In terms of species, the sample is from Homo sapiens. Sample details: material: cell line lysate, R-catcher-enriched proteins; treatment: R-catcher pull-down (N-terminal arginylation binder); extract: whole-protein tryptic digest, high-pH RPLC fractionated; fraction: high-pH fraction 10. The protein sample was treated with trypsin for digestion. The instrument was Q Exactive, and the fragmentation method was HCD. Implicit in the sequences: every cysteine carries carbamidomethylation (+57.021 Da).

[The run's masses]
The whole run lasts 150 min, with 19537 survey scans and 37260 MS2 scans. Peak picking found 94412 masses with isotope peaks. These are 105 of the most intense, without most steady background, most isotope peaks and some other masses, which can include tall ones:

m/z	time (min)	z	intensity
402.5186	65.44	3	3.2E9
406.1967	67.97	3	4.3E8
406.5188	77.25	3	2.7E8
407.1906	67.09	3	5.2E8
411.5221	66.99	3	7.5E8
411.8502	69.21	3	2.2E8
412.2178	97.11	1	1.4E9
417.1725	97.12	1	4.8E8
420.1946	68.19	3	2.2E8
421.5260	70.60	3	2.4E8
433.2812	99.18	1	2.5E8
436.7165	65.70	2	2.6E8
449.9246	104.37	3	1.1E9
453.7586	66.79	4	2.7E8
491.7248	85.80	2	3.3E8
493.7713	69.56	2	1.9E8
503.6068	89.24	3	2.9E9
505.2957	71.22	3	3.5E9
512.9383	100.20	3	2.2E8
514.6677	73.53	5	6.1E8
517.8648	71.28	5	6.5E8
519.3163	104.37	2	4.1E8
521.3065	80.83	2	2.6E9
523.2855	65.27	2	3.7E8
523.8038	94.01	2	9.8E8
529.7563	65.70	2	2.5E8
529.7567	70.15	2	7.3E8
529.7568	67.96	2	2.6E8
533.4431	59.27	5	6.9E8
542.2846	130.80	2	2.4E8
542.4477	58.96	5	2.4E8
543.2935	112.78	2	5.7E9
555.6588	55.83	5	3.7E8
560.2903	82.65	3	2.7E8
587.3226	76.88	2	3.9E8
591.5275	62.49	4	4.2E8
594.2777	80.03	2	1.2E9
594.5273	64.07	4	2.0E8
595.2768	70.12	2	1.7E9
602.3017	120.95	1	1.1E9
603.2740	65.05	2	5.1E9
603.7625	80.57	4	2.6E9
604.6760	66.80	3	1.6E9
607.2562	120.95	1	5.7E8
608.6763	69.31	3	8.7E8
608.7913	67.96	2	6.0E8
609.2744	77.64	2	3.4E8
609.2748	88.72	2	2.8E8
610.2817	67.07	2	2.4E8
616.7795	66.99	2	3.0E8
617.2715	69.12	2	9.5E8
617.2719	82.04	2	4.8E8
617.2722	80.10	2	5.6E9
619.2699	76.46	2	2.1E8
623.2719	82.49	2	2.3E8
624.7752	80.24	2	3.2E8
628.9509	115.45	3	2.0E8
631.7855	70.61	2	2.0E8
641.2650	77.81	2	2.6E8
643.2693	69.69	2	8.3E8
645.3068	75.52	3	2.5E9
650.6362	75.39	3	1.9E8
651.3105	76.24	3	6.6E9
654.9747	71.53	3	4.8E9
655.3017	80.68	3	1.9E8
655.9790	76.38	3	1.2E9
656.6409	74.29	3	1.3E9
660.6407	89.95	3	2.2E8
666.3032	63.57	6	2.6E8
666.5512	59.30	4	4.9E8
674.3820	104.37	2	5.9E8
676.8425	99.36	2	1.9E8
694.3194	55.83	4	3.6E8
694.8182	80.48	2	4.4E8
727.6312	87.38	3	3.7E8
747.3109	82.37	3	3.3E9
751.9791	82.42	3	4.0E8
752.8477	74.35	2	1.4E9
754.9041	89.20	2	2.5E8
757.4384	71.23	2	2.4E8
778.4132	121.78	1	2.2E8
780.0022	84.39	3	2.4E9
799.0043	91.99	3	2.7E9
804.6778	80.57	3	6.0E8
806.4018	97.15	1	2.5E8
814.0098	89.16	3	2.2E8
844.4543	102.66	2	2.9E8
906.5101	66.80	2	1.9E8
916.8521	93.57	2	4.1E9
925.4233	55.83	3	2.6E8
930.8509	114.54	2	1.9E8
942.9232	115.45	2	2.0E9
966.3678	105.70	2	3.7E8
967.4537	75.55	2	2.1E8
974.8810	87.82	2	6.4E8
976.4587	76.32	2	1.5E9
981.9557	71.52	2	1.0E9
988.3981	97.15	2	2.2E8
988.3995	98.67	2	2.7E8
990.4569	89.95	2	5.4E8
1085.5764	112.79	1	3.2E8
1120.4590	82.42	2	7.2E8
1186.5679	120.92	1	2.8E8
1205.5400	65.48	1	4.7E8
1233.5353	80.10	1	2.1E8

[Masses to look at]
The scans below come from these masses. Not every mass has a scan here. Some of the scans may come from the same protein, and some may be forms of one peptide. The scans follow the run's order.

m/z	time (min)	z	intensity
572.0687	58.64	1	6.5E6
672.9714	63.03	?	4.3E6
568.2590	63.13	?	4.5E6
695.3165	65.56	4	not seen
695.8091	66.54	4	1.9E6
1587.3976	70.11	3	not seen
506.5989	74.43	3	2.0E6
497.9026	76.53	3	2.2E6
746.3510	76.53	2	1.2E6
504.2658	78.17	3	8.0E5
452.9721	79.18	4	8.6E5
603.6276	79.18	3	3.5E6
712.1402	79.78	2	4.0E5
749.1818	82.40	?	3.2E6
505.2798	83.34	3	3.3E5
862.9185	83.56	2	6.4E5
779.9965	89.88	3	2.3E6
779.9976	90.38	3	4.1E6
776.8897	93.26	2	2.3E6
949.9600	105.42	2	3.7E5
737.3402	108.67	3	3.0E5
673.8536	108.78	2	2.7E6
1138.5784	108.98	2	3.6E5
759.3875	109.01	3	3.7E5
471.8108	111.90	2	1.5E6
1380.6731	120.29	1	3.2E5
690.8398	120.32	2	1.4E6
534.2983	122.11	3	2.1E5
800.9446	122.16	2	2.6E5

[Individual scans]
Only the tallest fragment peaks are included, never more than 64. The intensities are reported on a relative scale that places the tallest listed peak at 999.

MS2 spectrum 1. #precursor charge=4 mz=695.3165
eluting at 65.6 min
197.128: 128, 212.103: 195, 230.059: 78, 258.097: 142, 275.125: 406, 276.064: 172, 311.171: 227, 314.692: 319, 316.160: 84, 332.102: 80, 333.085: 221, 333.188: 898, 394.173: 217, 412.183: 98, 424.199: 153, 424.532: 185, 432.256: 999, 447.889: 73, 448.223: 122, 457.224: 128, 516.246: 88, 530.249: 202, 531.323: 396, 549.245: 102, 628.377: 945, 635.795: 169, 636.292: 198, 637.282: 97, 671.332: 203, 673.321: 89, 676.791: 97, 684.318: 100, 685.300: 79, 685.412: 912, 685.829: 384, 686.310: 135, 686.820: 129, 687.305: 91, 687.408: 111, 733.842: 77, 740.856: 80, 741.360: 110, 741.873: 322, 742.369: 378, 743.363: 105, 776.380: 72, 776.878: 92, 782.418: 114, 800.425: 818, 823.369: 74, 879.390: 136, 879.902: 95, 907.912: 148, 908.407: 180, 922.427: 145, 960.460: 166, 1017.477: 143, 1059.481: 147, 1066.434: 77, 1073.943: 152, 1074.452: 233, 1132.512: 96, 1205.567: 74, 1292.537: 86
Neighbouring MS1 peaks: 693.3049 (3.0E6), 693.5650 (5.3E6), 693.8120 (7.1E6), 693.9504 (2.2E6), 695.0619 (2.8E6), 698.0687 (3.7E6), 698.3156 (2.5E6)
Plausible peptides: no reliable match

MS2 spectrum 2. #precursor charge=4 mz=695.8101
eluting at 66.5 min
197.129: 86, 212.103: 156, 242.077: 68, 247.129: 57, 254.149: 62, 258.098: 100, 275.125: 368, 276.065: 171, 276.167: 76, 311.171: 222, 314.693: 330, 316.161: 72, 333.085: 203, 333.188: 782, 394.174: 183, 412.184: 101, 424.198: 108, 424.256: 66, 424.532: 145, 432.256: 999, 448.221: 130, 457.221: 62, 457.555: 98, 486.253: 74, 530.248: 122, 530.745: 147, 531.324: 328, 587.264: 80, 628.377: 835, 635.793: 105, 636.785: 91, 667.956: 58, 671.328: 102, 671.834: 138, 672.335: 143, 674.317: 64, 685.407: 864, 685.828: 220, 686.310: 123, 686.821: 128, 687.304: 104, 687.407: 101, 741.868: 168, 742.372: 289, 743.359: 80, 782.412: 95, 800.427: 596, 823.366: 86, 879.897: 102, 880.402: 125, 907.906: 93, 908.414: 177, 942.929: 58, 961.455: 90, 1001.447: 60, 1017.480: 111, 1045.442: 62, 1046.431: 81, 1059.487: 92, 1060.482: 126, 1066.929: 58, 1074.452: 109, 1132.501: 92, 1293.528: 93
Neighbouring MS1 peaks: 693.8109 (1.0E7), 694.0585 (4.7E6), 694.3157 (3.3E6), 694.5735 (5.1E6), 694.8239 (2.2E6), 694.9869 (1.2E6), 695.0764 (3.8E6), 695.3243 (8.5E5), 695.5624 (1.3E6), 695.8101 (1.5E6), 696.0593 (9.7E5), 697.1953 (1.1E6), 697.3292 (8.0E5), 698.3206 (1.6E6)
Plausible peptides: no confident match

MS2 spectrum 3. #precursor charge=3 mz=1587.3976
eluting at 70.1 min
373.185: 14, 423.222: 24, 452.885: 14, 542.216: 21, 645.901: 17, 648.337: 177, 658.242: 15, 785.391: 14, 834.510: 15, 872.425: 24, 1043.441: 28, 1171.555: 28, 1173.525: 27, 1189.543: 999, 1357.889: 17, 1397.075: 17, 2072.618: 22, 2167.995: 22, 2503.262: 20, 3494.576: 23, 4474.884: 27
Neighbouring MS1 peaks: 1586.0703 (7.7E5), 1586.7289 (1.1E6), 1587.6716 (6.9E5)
Plausible peptides: unknown

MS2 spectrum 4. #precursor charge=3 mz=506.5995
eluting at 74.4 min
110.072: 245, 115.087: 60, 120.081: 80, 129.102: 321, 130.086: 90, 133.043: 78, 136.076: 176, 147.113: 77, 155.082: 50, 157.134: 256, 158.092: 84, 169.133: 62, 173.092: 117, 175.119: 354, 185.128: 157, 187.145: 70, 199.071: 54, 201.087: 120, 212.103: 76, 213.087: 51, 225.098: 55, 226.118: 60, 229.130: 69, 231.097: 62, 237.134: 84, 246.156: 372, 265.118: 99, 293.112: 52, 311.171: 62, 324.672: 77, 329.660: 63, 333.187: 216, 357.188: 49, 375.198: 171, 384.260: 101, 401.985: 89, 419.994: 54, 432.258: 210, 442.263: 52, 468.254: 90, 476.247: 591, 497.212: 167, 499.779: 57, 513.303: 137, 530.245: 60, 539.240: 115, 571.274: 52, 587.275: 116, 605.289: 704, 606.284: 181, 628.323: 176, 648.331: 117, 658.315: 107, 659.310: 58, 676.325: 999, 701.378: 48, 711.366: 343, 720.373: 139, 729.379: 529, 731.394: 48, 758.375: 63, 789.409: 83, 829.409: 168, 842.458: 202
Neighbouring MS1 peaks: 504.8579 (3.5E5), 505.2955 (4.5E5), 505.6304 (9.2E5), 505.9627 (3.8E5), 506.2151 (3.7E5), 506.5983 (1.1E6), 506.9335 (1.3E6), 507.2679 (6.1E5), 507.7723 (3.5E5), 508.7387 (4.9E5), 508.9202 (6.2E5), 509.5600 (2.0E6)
Plausible peptides:
1) KAALEDTLAETEAR (firm, 99%)
From: Keratin, type I cytoskeletal 19 (KRT19, P08727) (or a close relative)
Peaks accounted for: int(AL-CO) 157.134, y1-NH3 158.092, int(AE-CO) 173.092, y1 175.119, int(AL) 185.128, int(AE) 201.087, int(ET-H2O) 213.087, y2-NH3 229.130, int(ET) 231.097, y2 246.156, y6-H2O++ 329.660, y3-H2O 357.188, y3 375.198, b4 384.260, y4 476.247, b5 513.303, y5-H2O 587.275, y5 605.289, b6 628.323, y6-H2O 658.315, y6 676.325, a7 701.378, b7-H2O 711.366, b7 729.379, y7 789.409, b8 842.458

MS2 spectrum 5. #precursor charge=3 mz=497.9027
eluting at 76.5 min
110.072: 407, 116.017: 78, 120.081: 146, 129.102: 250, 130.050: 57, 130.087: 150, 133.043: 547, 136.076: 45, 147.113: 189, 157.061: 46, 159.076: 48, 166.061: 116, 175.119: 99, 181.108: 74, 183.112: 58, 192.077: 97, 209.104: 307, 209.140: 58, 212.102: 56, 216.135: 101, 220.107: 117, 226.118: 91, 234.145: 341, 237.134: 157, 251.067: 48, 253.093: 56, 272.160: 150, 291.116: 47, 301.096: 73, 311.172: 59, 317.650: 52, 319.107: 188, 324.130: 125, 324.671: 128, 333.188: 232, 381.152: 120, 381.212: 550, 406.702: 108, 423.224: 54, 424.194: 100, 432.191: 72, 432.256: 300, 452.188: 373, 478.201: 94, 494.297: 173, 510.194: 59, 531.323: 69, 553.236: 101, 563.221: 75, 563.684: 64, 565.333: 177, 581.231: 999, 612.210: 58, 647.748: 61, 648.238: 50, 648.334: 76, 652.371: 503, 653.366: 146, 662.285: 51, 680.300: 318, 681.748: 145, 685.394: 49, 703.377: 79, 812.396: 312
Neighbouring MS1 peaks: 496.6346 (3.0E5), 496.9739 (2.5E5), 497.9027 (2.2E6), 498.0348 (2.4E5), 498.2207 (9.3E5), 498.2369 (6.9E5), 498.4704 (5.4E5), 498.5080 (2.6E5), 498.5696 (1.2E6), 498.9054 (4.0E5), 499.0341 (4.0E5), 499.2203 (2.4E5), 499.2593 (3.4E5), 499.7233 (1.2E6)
Plausible peptides:
1) AHDGAEVCSAIFSK (firm, 99%)
From: Cleavage stimulation factor subunit 1 (CSTF1, Q05048)
Peaks accounted for: H immonium 110.072, F immonium 120.081, y1-H2O 129.102, y1-NH3 130.087, C(cam) immonium 133.043, y1 147.113, int(SA) 159.076, a2 181.108, b2 209.104, y2-H2O 216.135, y2 234.145, int(HD) 253.093, int(SAI) 272.160, b6++ 291.116, int(CSA-H2O) 301.096, int(CSA) 319.107, b3 324.130, b4 381.152, y3 381.212, y7++ 406.702, a5 424.194, int(CSAI) 432.191, b5 452.188, y4 494.297, a6 553.236, b6-H2O 563.221, y5 565.333, b6 581.231, y6 652.371, b7-H2O 662.285, b7 680.300, y7 812.396

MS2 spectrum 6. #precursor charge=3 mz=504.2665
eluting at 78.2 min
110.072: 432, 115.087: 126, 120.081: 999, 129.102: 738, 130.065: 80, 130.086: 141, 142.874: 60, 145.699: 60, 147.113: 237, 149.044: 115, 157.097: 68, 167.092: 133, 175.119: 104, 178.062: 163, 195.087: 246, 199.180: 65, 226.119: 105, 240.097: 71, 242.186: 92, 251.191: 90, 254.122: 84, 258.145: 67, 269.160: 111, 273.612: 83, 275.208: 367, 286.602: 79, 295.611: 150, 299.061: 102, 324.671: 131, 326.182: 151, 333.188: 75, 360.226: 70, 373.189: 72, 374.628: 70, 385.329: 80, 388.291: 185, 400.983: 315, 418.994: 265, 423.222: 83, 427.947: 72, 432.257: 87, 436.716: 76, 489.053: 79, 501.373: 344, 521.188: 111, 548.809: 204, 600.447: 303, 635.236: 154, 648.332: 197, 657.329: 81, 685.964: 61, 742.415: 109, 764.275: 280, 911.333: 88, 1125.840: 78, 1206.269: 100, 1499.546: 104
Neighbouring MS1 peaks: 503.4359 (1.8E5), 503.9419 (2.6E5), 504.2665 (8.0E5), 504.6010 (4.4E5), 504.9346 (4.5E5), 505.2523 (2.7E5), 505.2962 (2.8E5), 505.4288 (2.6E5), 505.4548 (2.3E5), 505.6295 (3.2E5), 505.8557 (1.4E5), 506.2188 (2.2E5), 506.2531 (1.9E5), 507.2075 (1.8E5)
Plausible peptides:
1) TE(me)M(ox)ENEFVLIKK (tentative, 40%)
2) TEM(ox)E(me)NEFVLIKK (tentative, 40%)
3) TEM(ox)ENE(me)FVLIKK (speculative, 10%)
These differ only in where the modification sits.
From: Keratin, type II cytoskeletal 8 (KRT8, P05787) (or a close relative)
Peaks accounted for, taking the likeliest candidate: F immonium 120.081, y1-H2O 129.102, y1-NH3 130.086, y1 147.113, y4++ 251.191, y2 275.208, int(FVL) 360.226, y3 388.291, y4 501.373, b4 521.188, y5 600.447, b5 635.236, b6 764.275, b7 911.333

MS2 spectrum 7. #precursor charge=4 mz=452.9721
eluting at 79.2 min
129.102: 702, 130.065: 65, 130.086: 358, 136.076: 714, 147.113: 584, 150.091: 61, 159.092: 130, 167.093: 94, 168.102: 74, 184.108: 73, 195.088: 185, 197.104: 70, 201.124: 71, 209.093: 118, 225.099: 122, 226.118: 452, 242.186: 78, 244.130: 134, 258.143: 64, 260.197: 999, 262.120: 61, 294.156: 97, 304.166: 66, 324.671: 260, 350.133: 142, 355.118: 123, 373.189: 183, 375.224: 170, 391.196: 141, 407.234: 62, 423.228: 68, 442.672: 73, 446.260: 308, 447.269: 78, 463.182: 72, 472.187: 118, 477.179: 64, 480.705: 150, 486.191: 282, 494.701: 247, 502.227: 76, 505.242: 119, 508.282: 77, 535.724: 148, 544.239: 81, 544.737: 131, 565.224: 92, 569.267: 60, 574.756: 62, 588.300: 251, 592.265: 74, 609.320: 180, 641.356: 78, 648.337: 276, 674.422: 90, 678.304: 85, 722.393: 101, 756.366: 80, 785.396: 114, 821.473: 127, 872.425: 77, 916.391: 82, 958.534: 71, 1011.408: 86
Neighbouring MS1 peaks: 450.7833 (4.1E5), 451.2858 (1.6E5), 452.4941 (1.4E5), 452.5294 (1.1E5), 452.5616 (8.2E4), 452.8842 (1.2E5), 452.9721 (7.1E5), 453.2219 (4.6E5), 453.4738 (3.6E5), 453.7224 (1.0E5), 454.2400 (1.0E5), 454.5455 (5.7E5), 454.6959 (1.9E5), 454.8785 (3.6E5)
Plausible peptides:
1) DKFNECGHVLYADIK (firm, 99%)
From: Heterogeneous nuclear ribonucleoprotein M (HNRNPM, P52272)
Peaks accounted for: y1-H2O 129.102, y1-NH3 130.086, Y immonium 136.076, y1 147.113, int(GH-CO) 167.093, int(GH) 195.088, b2-H2O 226.118, y2-H2O 242.186, b2 244.130, y2 260.197, int(FN) 262.120, int(GHV) 294.156, int(YAD) 350.133, int(CGH) 355.118, b3-H2O 373.189, y3 375.224, b3 391.196, y4 446.260, b8-NH3++ 486.191, b8++ 494.701, b4 505.242, y9++ 508.282, b9-NH3++ 535.724, b9++ 544.239, y10++ 588.300, b10-NH3++ 592.265, y5 609.320, y7 821.473, y8 958.534

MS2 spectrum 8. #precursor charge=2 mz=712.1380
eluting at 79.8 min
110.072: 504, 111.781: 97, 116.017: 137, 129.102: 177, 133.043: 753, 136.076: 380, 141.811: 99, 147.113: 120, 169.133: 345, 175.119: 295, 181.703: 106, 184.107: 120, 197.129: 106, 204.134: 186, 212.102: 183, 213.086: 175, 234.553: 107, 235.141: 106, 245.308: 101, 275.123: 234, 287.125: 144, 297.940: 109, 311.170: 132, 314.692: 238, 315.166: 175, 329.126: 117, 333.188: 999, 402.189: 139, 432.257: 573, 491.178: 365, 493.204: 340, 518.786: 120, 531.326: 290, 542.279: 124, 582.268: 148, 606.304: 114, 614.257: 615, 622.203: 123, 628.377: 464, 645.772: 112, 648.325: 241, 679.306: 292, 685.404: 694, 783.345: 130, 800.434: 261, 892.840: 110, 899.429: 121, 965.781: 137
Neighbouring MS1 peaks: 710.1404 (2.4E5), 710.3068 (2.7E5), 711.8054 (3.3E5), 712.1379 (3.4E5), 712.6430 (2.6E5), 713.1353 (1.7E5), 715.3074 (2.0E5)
Plausible peptides: no confident match

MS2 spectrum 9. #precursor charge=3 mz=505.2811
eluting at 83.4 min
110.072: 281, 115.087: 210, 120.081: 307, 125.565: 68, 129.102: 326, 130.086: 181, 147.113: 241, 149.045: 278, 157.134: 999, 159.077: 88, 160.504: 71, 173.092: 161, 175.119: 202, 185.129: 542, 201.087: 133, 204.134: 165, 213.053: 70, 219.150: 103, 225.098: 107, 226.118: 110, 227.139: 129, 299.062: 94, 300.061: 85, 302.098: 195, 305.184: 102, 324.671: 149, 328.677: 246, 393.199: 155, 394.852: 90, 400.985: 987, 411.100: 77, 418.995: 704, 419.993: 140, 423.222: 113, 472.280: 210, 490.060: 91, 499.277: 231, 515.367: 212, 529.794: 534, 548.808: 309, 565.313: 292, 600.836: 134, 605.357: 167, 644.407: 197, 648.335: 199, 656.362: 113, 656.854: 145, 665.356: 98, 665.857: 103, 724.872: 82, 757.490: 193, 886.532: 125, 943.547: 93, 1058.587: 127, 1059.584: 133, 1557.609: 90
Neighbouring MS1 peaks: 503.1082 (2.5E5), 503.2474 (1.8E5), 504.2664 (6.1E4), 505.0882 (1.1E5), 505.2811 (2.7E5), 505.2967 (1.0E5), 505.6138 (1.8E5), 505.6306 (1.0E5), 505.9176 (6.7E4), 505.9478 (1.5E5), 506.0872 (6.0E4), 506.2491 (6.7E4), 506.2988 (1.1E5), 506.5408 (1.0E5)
Plausible peptides:
1) ALEAAN(deam)GELEVKIR (firm, 99%)
From: Keratin, type I cytoskeletal 19 (KRT19, P08727) (or a close relative)
Peaks accounted for: a2 157.134, y1 175.119, b2 185.129, int(N(deam)GE) 302.098, y8++ 472.280, precursor-H2O+++ 499.277, y4 515.367, y9++ 529.794, y10++ 565.313, y11++ 600.836, y5 644.407, y12++ 665.356, y12++ iso1 665.857, y6 757.490, y7 886.532, y8 943.547, y9 1058.587, y9 iso1 1059.584

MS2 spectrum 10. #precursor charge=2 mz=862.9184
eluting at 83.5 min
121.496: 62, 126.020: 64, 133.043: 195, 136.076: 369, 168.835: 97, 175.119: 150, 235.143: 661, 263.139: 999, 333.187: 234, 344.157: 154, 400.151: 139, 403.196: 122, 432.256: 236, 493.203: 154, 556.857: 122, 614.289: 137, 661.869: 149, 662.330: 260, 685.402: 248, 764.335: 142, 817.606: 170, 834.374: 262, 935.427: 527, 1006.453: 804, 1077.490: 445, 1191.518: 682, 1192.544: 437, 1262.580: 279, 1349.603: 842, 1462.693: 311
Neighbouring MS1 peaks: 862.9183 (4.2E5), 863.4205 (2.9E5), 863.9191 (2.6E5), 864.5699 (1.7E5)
Plausible peptides:
1) VYISANAATGDEQVMR (firm, 99%)
From: TGF-beta-activated kinase 1 and MAP3K7-binding protein 2 (TAB2, Q9NYJ8)
Peaks accounted for: Y immonium 136.076, y1 175.119, a2 235.143, b2 263.139, int(SANA) 344.157, y5 662.330, y7 834.374, y8 935.427, y9 1006.453, y10 1077.490, b12 1192.544, y12 1262.580, y13 1349.603, y14 1462.693

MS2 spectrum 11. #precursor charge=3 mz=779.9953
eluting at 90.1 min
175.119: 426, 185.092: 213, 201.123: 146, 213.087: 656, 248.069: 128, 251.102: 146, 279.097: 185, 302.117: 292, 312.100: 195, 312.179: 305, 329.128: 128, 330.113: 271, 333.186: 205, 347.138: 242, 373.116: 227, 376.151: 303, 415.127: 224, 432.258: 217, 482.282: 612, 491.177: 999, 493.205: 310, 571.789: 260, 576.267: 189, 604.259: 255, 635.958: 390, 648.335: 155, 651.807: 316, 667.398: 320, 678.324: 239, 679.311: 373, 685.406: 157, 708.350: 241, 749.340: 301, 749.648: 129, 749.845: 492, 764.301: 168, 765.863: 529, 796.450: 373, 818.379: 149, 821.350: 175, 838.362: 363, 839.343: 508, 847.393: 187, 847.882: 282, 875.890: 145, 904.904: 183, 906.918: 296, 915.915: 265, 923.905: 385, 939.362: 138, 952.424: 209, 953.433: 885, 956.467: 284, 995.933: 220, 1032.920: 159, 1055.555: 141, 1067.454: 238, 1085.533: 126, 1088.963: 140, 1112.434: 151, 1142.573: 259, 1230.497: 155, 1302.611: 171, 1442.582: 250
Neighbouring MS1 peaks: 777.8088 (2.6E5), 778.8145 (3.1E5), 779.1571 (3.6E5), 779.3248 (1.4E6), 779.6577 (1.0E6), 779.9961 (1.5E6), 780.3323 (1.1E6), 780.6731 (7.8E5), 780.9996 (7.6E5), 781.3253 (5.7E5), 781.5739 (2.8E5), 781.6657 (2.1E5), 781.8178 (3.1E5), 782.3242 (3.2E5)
Plausible peptides:
1) M(ox)GSDGESDQASATSSDE(-h2o)VQSPVR (speculative, 20%)
2) M(ox)GSDGESDQASATSSDEVQS(-h2o)PVR (speculative, 10%)
3) another sequence or form (fair, 70%)
These differ only in where the modification sits.
From: Cyclin-dependent kinase 16 (CDK16, Q00536), if the peptide is right
Peaks accounted for, taking the likeliest candidate: y1 175.119, y6-H2O 667.398, y6 685.406, y14++ 708.350, y7 796.450, y10 1085.533

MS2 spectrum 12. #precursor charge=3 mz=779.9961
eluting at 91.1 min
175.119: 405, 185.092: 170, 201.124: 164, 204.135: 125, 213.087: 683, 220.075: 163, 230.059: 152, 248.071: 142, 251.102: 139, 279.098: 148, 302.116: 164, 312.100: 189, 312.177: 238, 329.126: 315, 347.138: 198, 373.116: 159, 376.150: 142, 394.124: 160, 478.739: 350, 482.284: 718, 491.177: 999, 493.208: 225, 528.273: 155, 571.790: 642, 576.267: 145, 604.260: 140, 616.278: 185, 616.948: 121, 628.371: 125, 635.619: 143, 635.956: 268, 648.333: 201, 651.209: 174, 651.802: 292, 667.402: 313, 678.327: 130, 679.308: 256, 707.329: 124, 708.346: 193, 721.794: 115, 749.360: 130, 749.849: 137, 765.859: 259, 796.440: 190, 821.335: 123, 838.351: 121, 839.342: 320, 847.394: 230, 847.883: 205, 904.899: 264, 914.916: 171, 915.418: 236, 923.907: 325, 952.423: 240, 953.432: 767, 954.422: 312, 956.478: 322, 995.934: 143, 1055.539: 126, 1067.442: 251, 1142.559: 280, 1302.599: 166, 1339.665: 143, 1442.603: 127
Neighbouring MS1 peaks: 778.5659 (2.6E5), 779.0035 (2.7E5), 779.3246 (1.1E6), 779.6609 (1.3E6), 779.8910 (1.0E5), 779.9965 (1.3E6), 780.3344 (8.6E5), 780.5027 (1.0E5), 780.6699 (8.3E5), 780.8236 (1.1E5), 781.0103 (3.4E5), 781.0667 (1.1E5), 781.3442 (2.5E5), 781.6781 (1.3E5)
Plausible peptides: not identified

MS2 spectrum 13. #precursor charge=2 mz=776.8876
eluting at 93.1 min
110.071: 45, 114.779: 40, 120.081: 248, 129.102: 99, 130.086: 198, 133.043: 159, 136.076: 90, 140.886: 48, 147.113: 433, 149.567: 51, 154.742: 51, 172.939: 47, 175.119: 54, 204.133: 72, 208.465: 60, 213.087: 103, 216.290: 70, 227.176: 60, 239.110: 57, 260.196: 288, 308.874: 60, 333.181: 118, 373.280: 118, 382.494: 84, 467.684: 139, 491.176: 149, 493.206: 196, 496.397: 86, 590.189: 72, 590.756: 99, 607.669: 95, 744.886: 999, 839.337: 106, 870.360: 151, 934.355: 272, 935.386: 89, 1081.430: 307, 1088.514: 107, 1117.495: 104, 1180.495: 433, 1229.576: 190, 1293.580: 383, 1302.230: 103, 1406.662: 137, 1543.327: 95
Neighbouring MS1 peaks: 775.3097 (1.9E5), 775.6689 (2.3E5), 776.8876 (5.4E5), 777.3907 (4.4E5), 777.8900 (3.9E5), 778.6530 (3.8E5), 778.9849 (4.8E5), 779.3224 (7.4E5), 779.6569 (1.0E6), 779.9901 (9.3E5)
Plausible peptides:
1) (fo)-RTEM(ox)ENEFVLIK (speculative, 15%)
2) RT(fo)EM(ox)ENEFVLIK (speculative, 10%)
3) another sequence or form (fair, 75%)
These differ only in where the modification sits.
From: Keratin, type II cytoskeletal 8 (KRT8, P05787) (or a close relative), if the peptide is right
Peaks accounted for, taking the likeliest candidate: F immonium 120.081, y1-H2O 129.102, y1-NH3 130.086, y1 147.113, int(LI) 227.176, y2 260.196, y3 373.280, b7++ 467.684, b9++ 590.756, precursor-CH4SO++ 744.886, b7-CH4SO 870.360, b7 934.355, b8 1081.430, b9 1180.495, b10-CH4SO 1229.576, b10 1293.580, b11 1406.662

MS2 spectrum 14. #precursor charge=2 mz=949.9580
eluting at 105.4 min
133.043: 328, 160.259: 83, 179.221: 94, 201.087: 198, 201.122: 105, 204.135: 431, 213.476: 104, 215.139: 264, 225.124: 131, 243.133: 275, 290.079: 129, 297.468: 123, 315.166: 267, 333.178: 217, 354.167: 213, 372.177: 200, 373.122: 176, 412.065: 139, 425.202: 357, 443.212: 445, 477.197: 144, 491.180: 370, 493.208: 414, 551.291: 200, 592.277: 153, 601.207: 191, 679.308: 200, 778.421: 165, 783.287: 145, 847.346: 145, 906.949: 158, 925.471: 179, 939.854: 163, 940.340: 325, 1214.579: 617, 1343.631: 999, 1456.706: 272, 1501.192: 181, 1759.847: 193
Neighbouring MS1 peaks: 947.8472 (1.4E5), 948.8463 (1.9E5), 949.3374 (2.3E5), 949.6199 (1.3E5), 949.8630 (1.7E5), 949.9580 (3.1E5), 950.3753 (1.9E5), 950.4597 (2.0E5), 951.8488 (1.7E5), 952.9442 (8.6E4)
Plausible peptides:
1) EIEAIESDSFVQQTFR (firm, 99%)
From: Serine/Arginine-related protein 53 (RSRC1, Q96IZ7)
Peaks accounted for: int(EA) 201.087, a2 215.139, b2-H2O 225.124, b2 243.133, b3-H2O 354.167, b3 372.177, b4-H2O 425.202, b4 443.212, y4 551.291, y6 778.421, y10 1214.579, y11 1343.631, y12 1456.706

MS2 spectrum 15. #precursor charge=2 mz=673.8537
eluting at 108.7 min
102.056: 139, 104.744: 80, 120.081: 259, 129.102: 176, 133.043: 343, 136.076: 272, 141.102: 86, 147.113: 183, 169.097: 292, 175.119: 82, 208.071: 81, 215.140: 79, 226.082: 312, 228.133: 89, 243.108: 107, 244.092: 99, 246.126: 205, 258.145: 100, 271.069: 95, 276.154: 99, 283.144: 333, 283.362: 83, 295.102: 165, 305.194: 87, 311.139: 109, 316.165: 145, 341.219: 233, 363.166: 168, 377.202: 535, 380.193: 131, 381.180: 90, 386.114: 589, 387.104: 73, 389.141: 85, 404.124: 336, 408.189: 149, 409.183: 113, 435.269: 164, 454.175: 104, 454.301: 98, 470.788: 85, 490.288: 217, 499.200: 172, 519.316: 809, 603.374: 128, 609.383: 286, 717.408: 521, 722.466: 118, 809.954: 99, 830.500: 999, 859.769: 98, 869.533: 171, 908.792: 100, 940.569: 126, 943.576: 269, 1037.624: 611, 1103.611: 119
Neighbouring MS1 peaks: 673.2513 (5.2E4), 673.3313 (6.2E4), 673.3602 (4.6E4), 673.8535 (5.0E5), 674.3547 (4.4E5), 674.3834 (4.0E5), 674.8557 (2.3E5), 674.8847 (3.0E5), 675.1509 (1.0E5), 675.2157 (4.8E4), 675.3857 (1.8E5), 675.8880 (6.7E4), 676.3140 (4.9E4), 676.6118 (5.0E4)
Plausible peptides:
1) ENCILNLLTEK (firm, 99%)
From: Nitric oxide-associated protein 1 (NOA1, Q8NC60)
Peaks accounted for: a1 102.056, y1-H2O 129.102, C(cam) immonium 133.043, y1 147.113, int(LT) 215.140, b2-H2O 226.082, int(LN) 228.133, b2 244.092, y2-H2O 258.145, y2 276.154, int(ILN) 341.219, y3 377.202, b3-H2O 386.114, b3-NH3 387.104, b3 404.124, int(ILNL) 454.301, y4 490.288, b4-H2O 499.200, y5 603.374, y6 717.408, y7 830.500, y8 943.576, y9 1103.611

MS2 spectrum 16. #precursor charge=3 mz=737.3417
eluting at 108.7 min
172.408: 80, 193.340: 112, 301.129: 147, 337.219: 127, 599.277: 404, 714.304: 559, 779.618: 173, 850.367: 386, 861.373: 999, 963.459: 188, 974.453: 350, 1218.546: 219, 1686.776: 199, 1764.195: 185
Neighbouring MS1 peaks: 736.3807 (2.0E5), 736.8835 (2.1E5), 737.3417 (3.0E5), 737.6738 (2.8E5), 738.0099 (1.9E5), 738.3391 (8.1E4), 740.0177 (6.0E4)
Plausible peptides:
1) YHYN(deam)GTLLDGTLFDSSYSR (good, 90%)
From: Peptidyl-prolyl cis-trans isomerase FKBP9 (FKBP9, O95302)
Peaks accounted for: b2 301.129, y5 599.277, y6 714.304, b7 850.367, y7 861.373, b8 963.459, y8 974.453, b11-H2O 1218.546

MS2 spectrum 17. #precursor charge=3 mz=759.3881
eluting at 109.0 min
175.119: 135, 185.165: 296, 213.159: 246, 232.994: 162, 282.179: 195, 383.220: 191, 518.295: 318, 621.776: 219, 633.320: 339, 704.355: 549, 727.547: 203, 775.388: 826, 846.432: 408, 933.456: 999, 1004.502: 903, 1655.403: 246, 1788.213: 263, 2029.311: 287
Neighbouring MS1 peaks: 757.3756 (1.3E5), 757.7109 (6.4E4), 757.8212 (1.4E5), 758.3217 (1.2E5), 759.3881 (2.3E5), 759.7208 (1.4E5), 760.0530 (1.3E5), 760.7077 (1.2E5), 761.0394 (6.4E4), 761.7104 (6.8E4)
Plausible peptides:
1) VLSLTMSPDGATVASAAADETLR (good, 90%)
From: Cell division cycle protein 20 homolog (CDC20, Q12834)
Peaks accounted for: y1 175.119, a2 185.165, b2 213.159, b3-H2O 282.179, y4 518.295, y5 633.320, y6 704.355, y7 775.388, y8 846.432, y9 933.456, y10 1004.502

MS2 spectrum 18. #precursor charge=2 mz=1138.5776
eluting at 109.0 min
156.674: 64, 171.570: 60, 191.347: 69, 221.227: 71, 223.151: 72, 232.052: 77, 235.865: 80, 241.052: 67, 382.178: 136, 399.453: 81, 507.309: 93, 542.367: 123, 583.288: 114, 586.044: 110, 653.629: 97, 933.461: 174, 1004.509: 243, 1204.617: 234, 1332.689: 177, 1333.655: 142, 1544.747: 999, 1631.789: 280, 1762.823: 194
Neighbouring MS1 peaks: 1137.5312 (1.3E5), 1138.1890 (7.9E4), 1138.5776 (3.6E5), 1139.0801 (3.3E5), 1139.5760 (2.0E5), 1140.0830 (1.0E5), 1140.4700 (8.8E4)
Plausible peptides:
1) VLSLTMSPDGATVASAAADETLR (good, 90%)
From: Cell division cycle protein 20 homolog (CDC20, Q12834)
Peaks accounted for: y9 933.461, y10 1004.509, y12 1204.617, y14 1332.689, y16 1544.747, y17 1631.789, y18 1762.823

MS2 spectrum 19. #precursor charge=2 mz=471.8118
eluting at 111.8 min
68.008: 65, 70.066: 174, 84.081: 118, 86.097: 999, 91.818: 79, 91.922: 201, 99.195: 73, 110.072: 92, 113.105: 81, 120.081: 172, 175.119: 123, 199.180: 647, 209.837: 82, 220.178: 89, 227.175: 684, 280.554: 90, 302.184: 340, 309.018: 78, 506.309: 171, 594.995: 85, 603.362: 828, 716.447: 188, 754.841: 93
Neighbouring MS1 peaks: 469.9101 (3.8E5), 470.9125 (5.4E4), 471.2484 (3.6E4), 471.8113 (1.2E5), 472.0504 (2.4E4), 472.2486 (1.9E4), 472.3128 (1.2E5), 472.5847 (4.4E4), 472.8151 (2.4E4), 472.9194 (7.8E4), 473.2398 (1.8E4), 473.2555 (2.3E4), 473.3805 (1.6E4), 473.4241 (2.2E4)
Plausible peptides:
1) LLLPAFLR (good, 95%)
From: Rap guanine nucleotide exchange factor-like 1 (RAPGEFL1, Q9UHV5)
Peaks accounted for: P immonium 70.066, L/I immonium 86.097, F immonium 120.081, y1 175.119, a2 199.180, b2 227.175, y5++ 302.184, y4 506.309, y5 603.362, y6 716.447

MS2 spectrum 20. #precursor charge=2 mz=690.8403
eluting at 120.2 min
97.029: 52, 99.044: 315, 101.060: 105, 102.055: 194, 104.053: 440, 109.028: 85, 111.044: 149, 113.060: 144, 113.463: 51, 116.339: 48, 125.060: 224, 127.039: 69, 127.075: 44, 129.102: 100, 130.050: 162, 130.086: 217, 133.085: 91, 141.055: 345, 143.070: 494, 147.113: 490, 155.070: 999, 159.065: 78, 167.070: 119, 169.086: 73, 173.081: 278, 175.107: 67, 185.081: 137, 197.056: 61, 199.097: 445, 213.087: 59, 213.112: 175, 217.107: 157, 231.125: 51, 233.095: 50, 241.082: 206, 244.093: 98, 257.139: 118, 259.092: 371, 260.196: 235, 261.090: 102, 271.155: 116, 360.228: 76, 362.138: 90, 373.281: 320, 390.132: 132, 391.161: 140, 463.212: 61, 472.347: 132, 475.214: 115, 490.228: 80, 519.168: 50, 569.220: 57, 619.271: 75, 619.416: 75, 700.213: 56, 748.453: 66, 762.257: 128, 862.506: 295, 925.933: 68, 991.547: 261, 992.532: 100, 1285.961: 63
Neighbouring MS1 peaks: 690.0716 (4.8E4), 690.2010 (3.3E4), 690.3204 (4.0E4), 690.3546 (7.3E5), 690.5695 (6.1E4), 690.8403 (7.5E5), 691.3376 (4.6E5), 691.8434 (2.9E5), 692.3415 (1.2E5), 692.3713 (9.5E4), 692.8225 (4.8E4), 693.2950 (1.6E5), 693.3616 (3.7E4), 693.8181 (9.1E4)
Plausible peptides:
1) (fo)-TEMENEFVLIK (good, 90%)
From: Keratin, type II cytoskeletal 8 (KRT8, P05787) (or a close relative)
Peaks accounted for: a1 102.055, M immonium 104.053, y1-H2O 129.102, b1 130.050, y1-NH3 130.086, y1 147.113, b2-H2O 241.082, b2 259.092, y2 260.196, int(FVL) 360.228, a3 362.138, y3 373.281, b3 390.132, int(NEF) 391.161, y4 472.347, int(NEFV) 490.228, b4 519.168, y5 619.416, y6 748.453, b6 762.257, y7 862.506, y8 991.547

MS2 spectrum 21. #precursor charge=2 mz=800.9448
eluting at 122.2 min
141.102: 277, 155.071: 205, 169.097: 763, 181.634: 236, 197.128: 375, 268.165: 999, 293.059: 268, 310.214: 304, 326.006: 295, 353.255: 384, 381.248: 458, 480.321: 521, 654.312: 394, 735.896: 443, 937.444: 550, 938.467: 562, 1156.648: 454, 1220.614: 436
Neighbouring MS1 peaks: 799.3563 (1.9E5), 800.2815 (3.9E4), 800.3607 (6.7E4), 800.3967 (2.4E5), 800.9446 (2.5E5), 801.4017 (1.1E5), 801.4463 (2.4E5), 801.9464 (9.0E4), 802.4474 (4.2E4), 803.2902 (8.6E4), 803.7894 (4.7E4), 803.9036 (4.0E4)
Plausible peptides:
1) APVLVALALIECGM(ox)K (good, 90%)
From: Protein tyrosine phosphatase type IVA 2 (PTP4A2, Q12974)
Peaks accounted for: a2 141.102, b2 169.097, int(PV) 197.128, b3 268.165, int(PVL) 310.214, a4 353.255, b4 381.248, b5 480.321, y8 937.444

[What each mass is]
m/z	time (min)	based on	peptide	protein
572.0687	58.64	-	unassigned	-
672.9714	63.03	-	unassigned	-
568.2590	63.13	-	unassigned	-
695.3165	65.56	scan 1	unassigned	-
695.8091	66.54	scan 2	unassigned	-
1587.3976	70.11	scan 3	unassigned	-
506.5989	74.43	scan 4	KAALEDTLAETEAR	KRT19 (or a close relative)
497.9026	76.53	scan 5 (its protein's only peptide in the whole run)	AHDGAEVCSAIFSK	CSTF1 (rests on one peptide)
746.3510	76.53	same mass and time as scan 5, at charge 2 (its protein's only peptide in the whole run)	AHDGAEVCSAIFSK	CSTF1 (rests on one peptide)
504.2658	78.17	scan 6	TE(me)M(ox)ENEFVLIKK (site uncertain)	KRT8 (or a close relative)
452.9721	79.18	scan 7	DKFNECGHVLYADIK	HNRNPM
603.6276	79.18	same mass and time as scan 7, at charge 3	DKFNECGHVLYADIK	HNRNPM
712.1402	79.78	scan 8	unassigned	-
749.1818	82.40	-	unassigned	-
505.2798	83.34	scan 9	ALEAAN(deam)GELEVKIR	KRT19 (or a close relative)
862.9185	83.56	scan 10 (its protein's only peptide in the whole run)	VYISANAATGDEQVMR	TAB2 (rests on one peptide)
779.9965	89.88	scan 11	M(ox)GSDGESDQASATSSDE(-h2o)VQSPVR (only a guess)	CDK16, if the peptide is right
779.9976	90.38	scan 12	unassigned	-
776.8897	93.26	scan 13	(fo)-RTEM(ox)ENEFVLIK (only a guess)	KRT8 (or a close relative), if the peptide is right
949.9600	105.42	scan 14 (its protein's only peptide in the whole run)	EIEAIESDSFVQQTFR	RSRC1 (rests on one peptide)
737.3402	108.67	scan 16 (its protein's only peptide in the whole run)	YHYN(deam)GTLLDGTLFDSSYSR	FKBP9 (rests on one peptide)
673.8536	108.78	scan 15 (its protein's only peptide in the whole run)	ENCILNLLTEK	NOA1 (rests on one peptide)
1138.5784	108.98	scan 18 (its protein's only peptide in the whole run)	VLSLTMSPDGATVASAAADETLR	CDC20 (rests on one peptide)
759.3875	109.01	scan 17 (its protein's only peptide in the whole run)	VLSLTMSPDGATVASAAADETLR	CDC20 (rests on one peptide)
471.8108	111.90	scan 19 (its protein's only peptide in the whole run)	LLLPAFLR	RAPGEFL1 (rests on one peptide)
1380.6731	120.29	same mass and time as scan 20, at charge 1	(fo)-TEMENEFVLIK	KRT8 (or a close relative)
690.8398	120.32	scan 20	(fo)-TEMENEFVLIK	KRT8 (or a close relative)
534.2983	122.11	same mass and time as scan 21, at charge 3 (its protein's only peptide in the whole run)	APVLVALALIECGM(ox)K	PTP4A2 (rests on one peptide)
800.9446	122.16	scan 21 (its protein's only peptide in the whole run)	APVLVALALIECGM(ox)K	PTP4A2 (rests on one peptide)

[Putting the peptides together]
- Scans 4 and 9: 2 peptides of Keratin, type I cytoskeletal 19 (KRT19, P08727). These scans cover residues 100-113 and 317-330 of its 400 residues.
- Scans 6 and 20: 2 peptides of Keratin, type II cytoskeletal 8 (KRT8, P05787). These scans cover residues 187-198 of its 483 residues. Scan 13 may belong here too.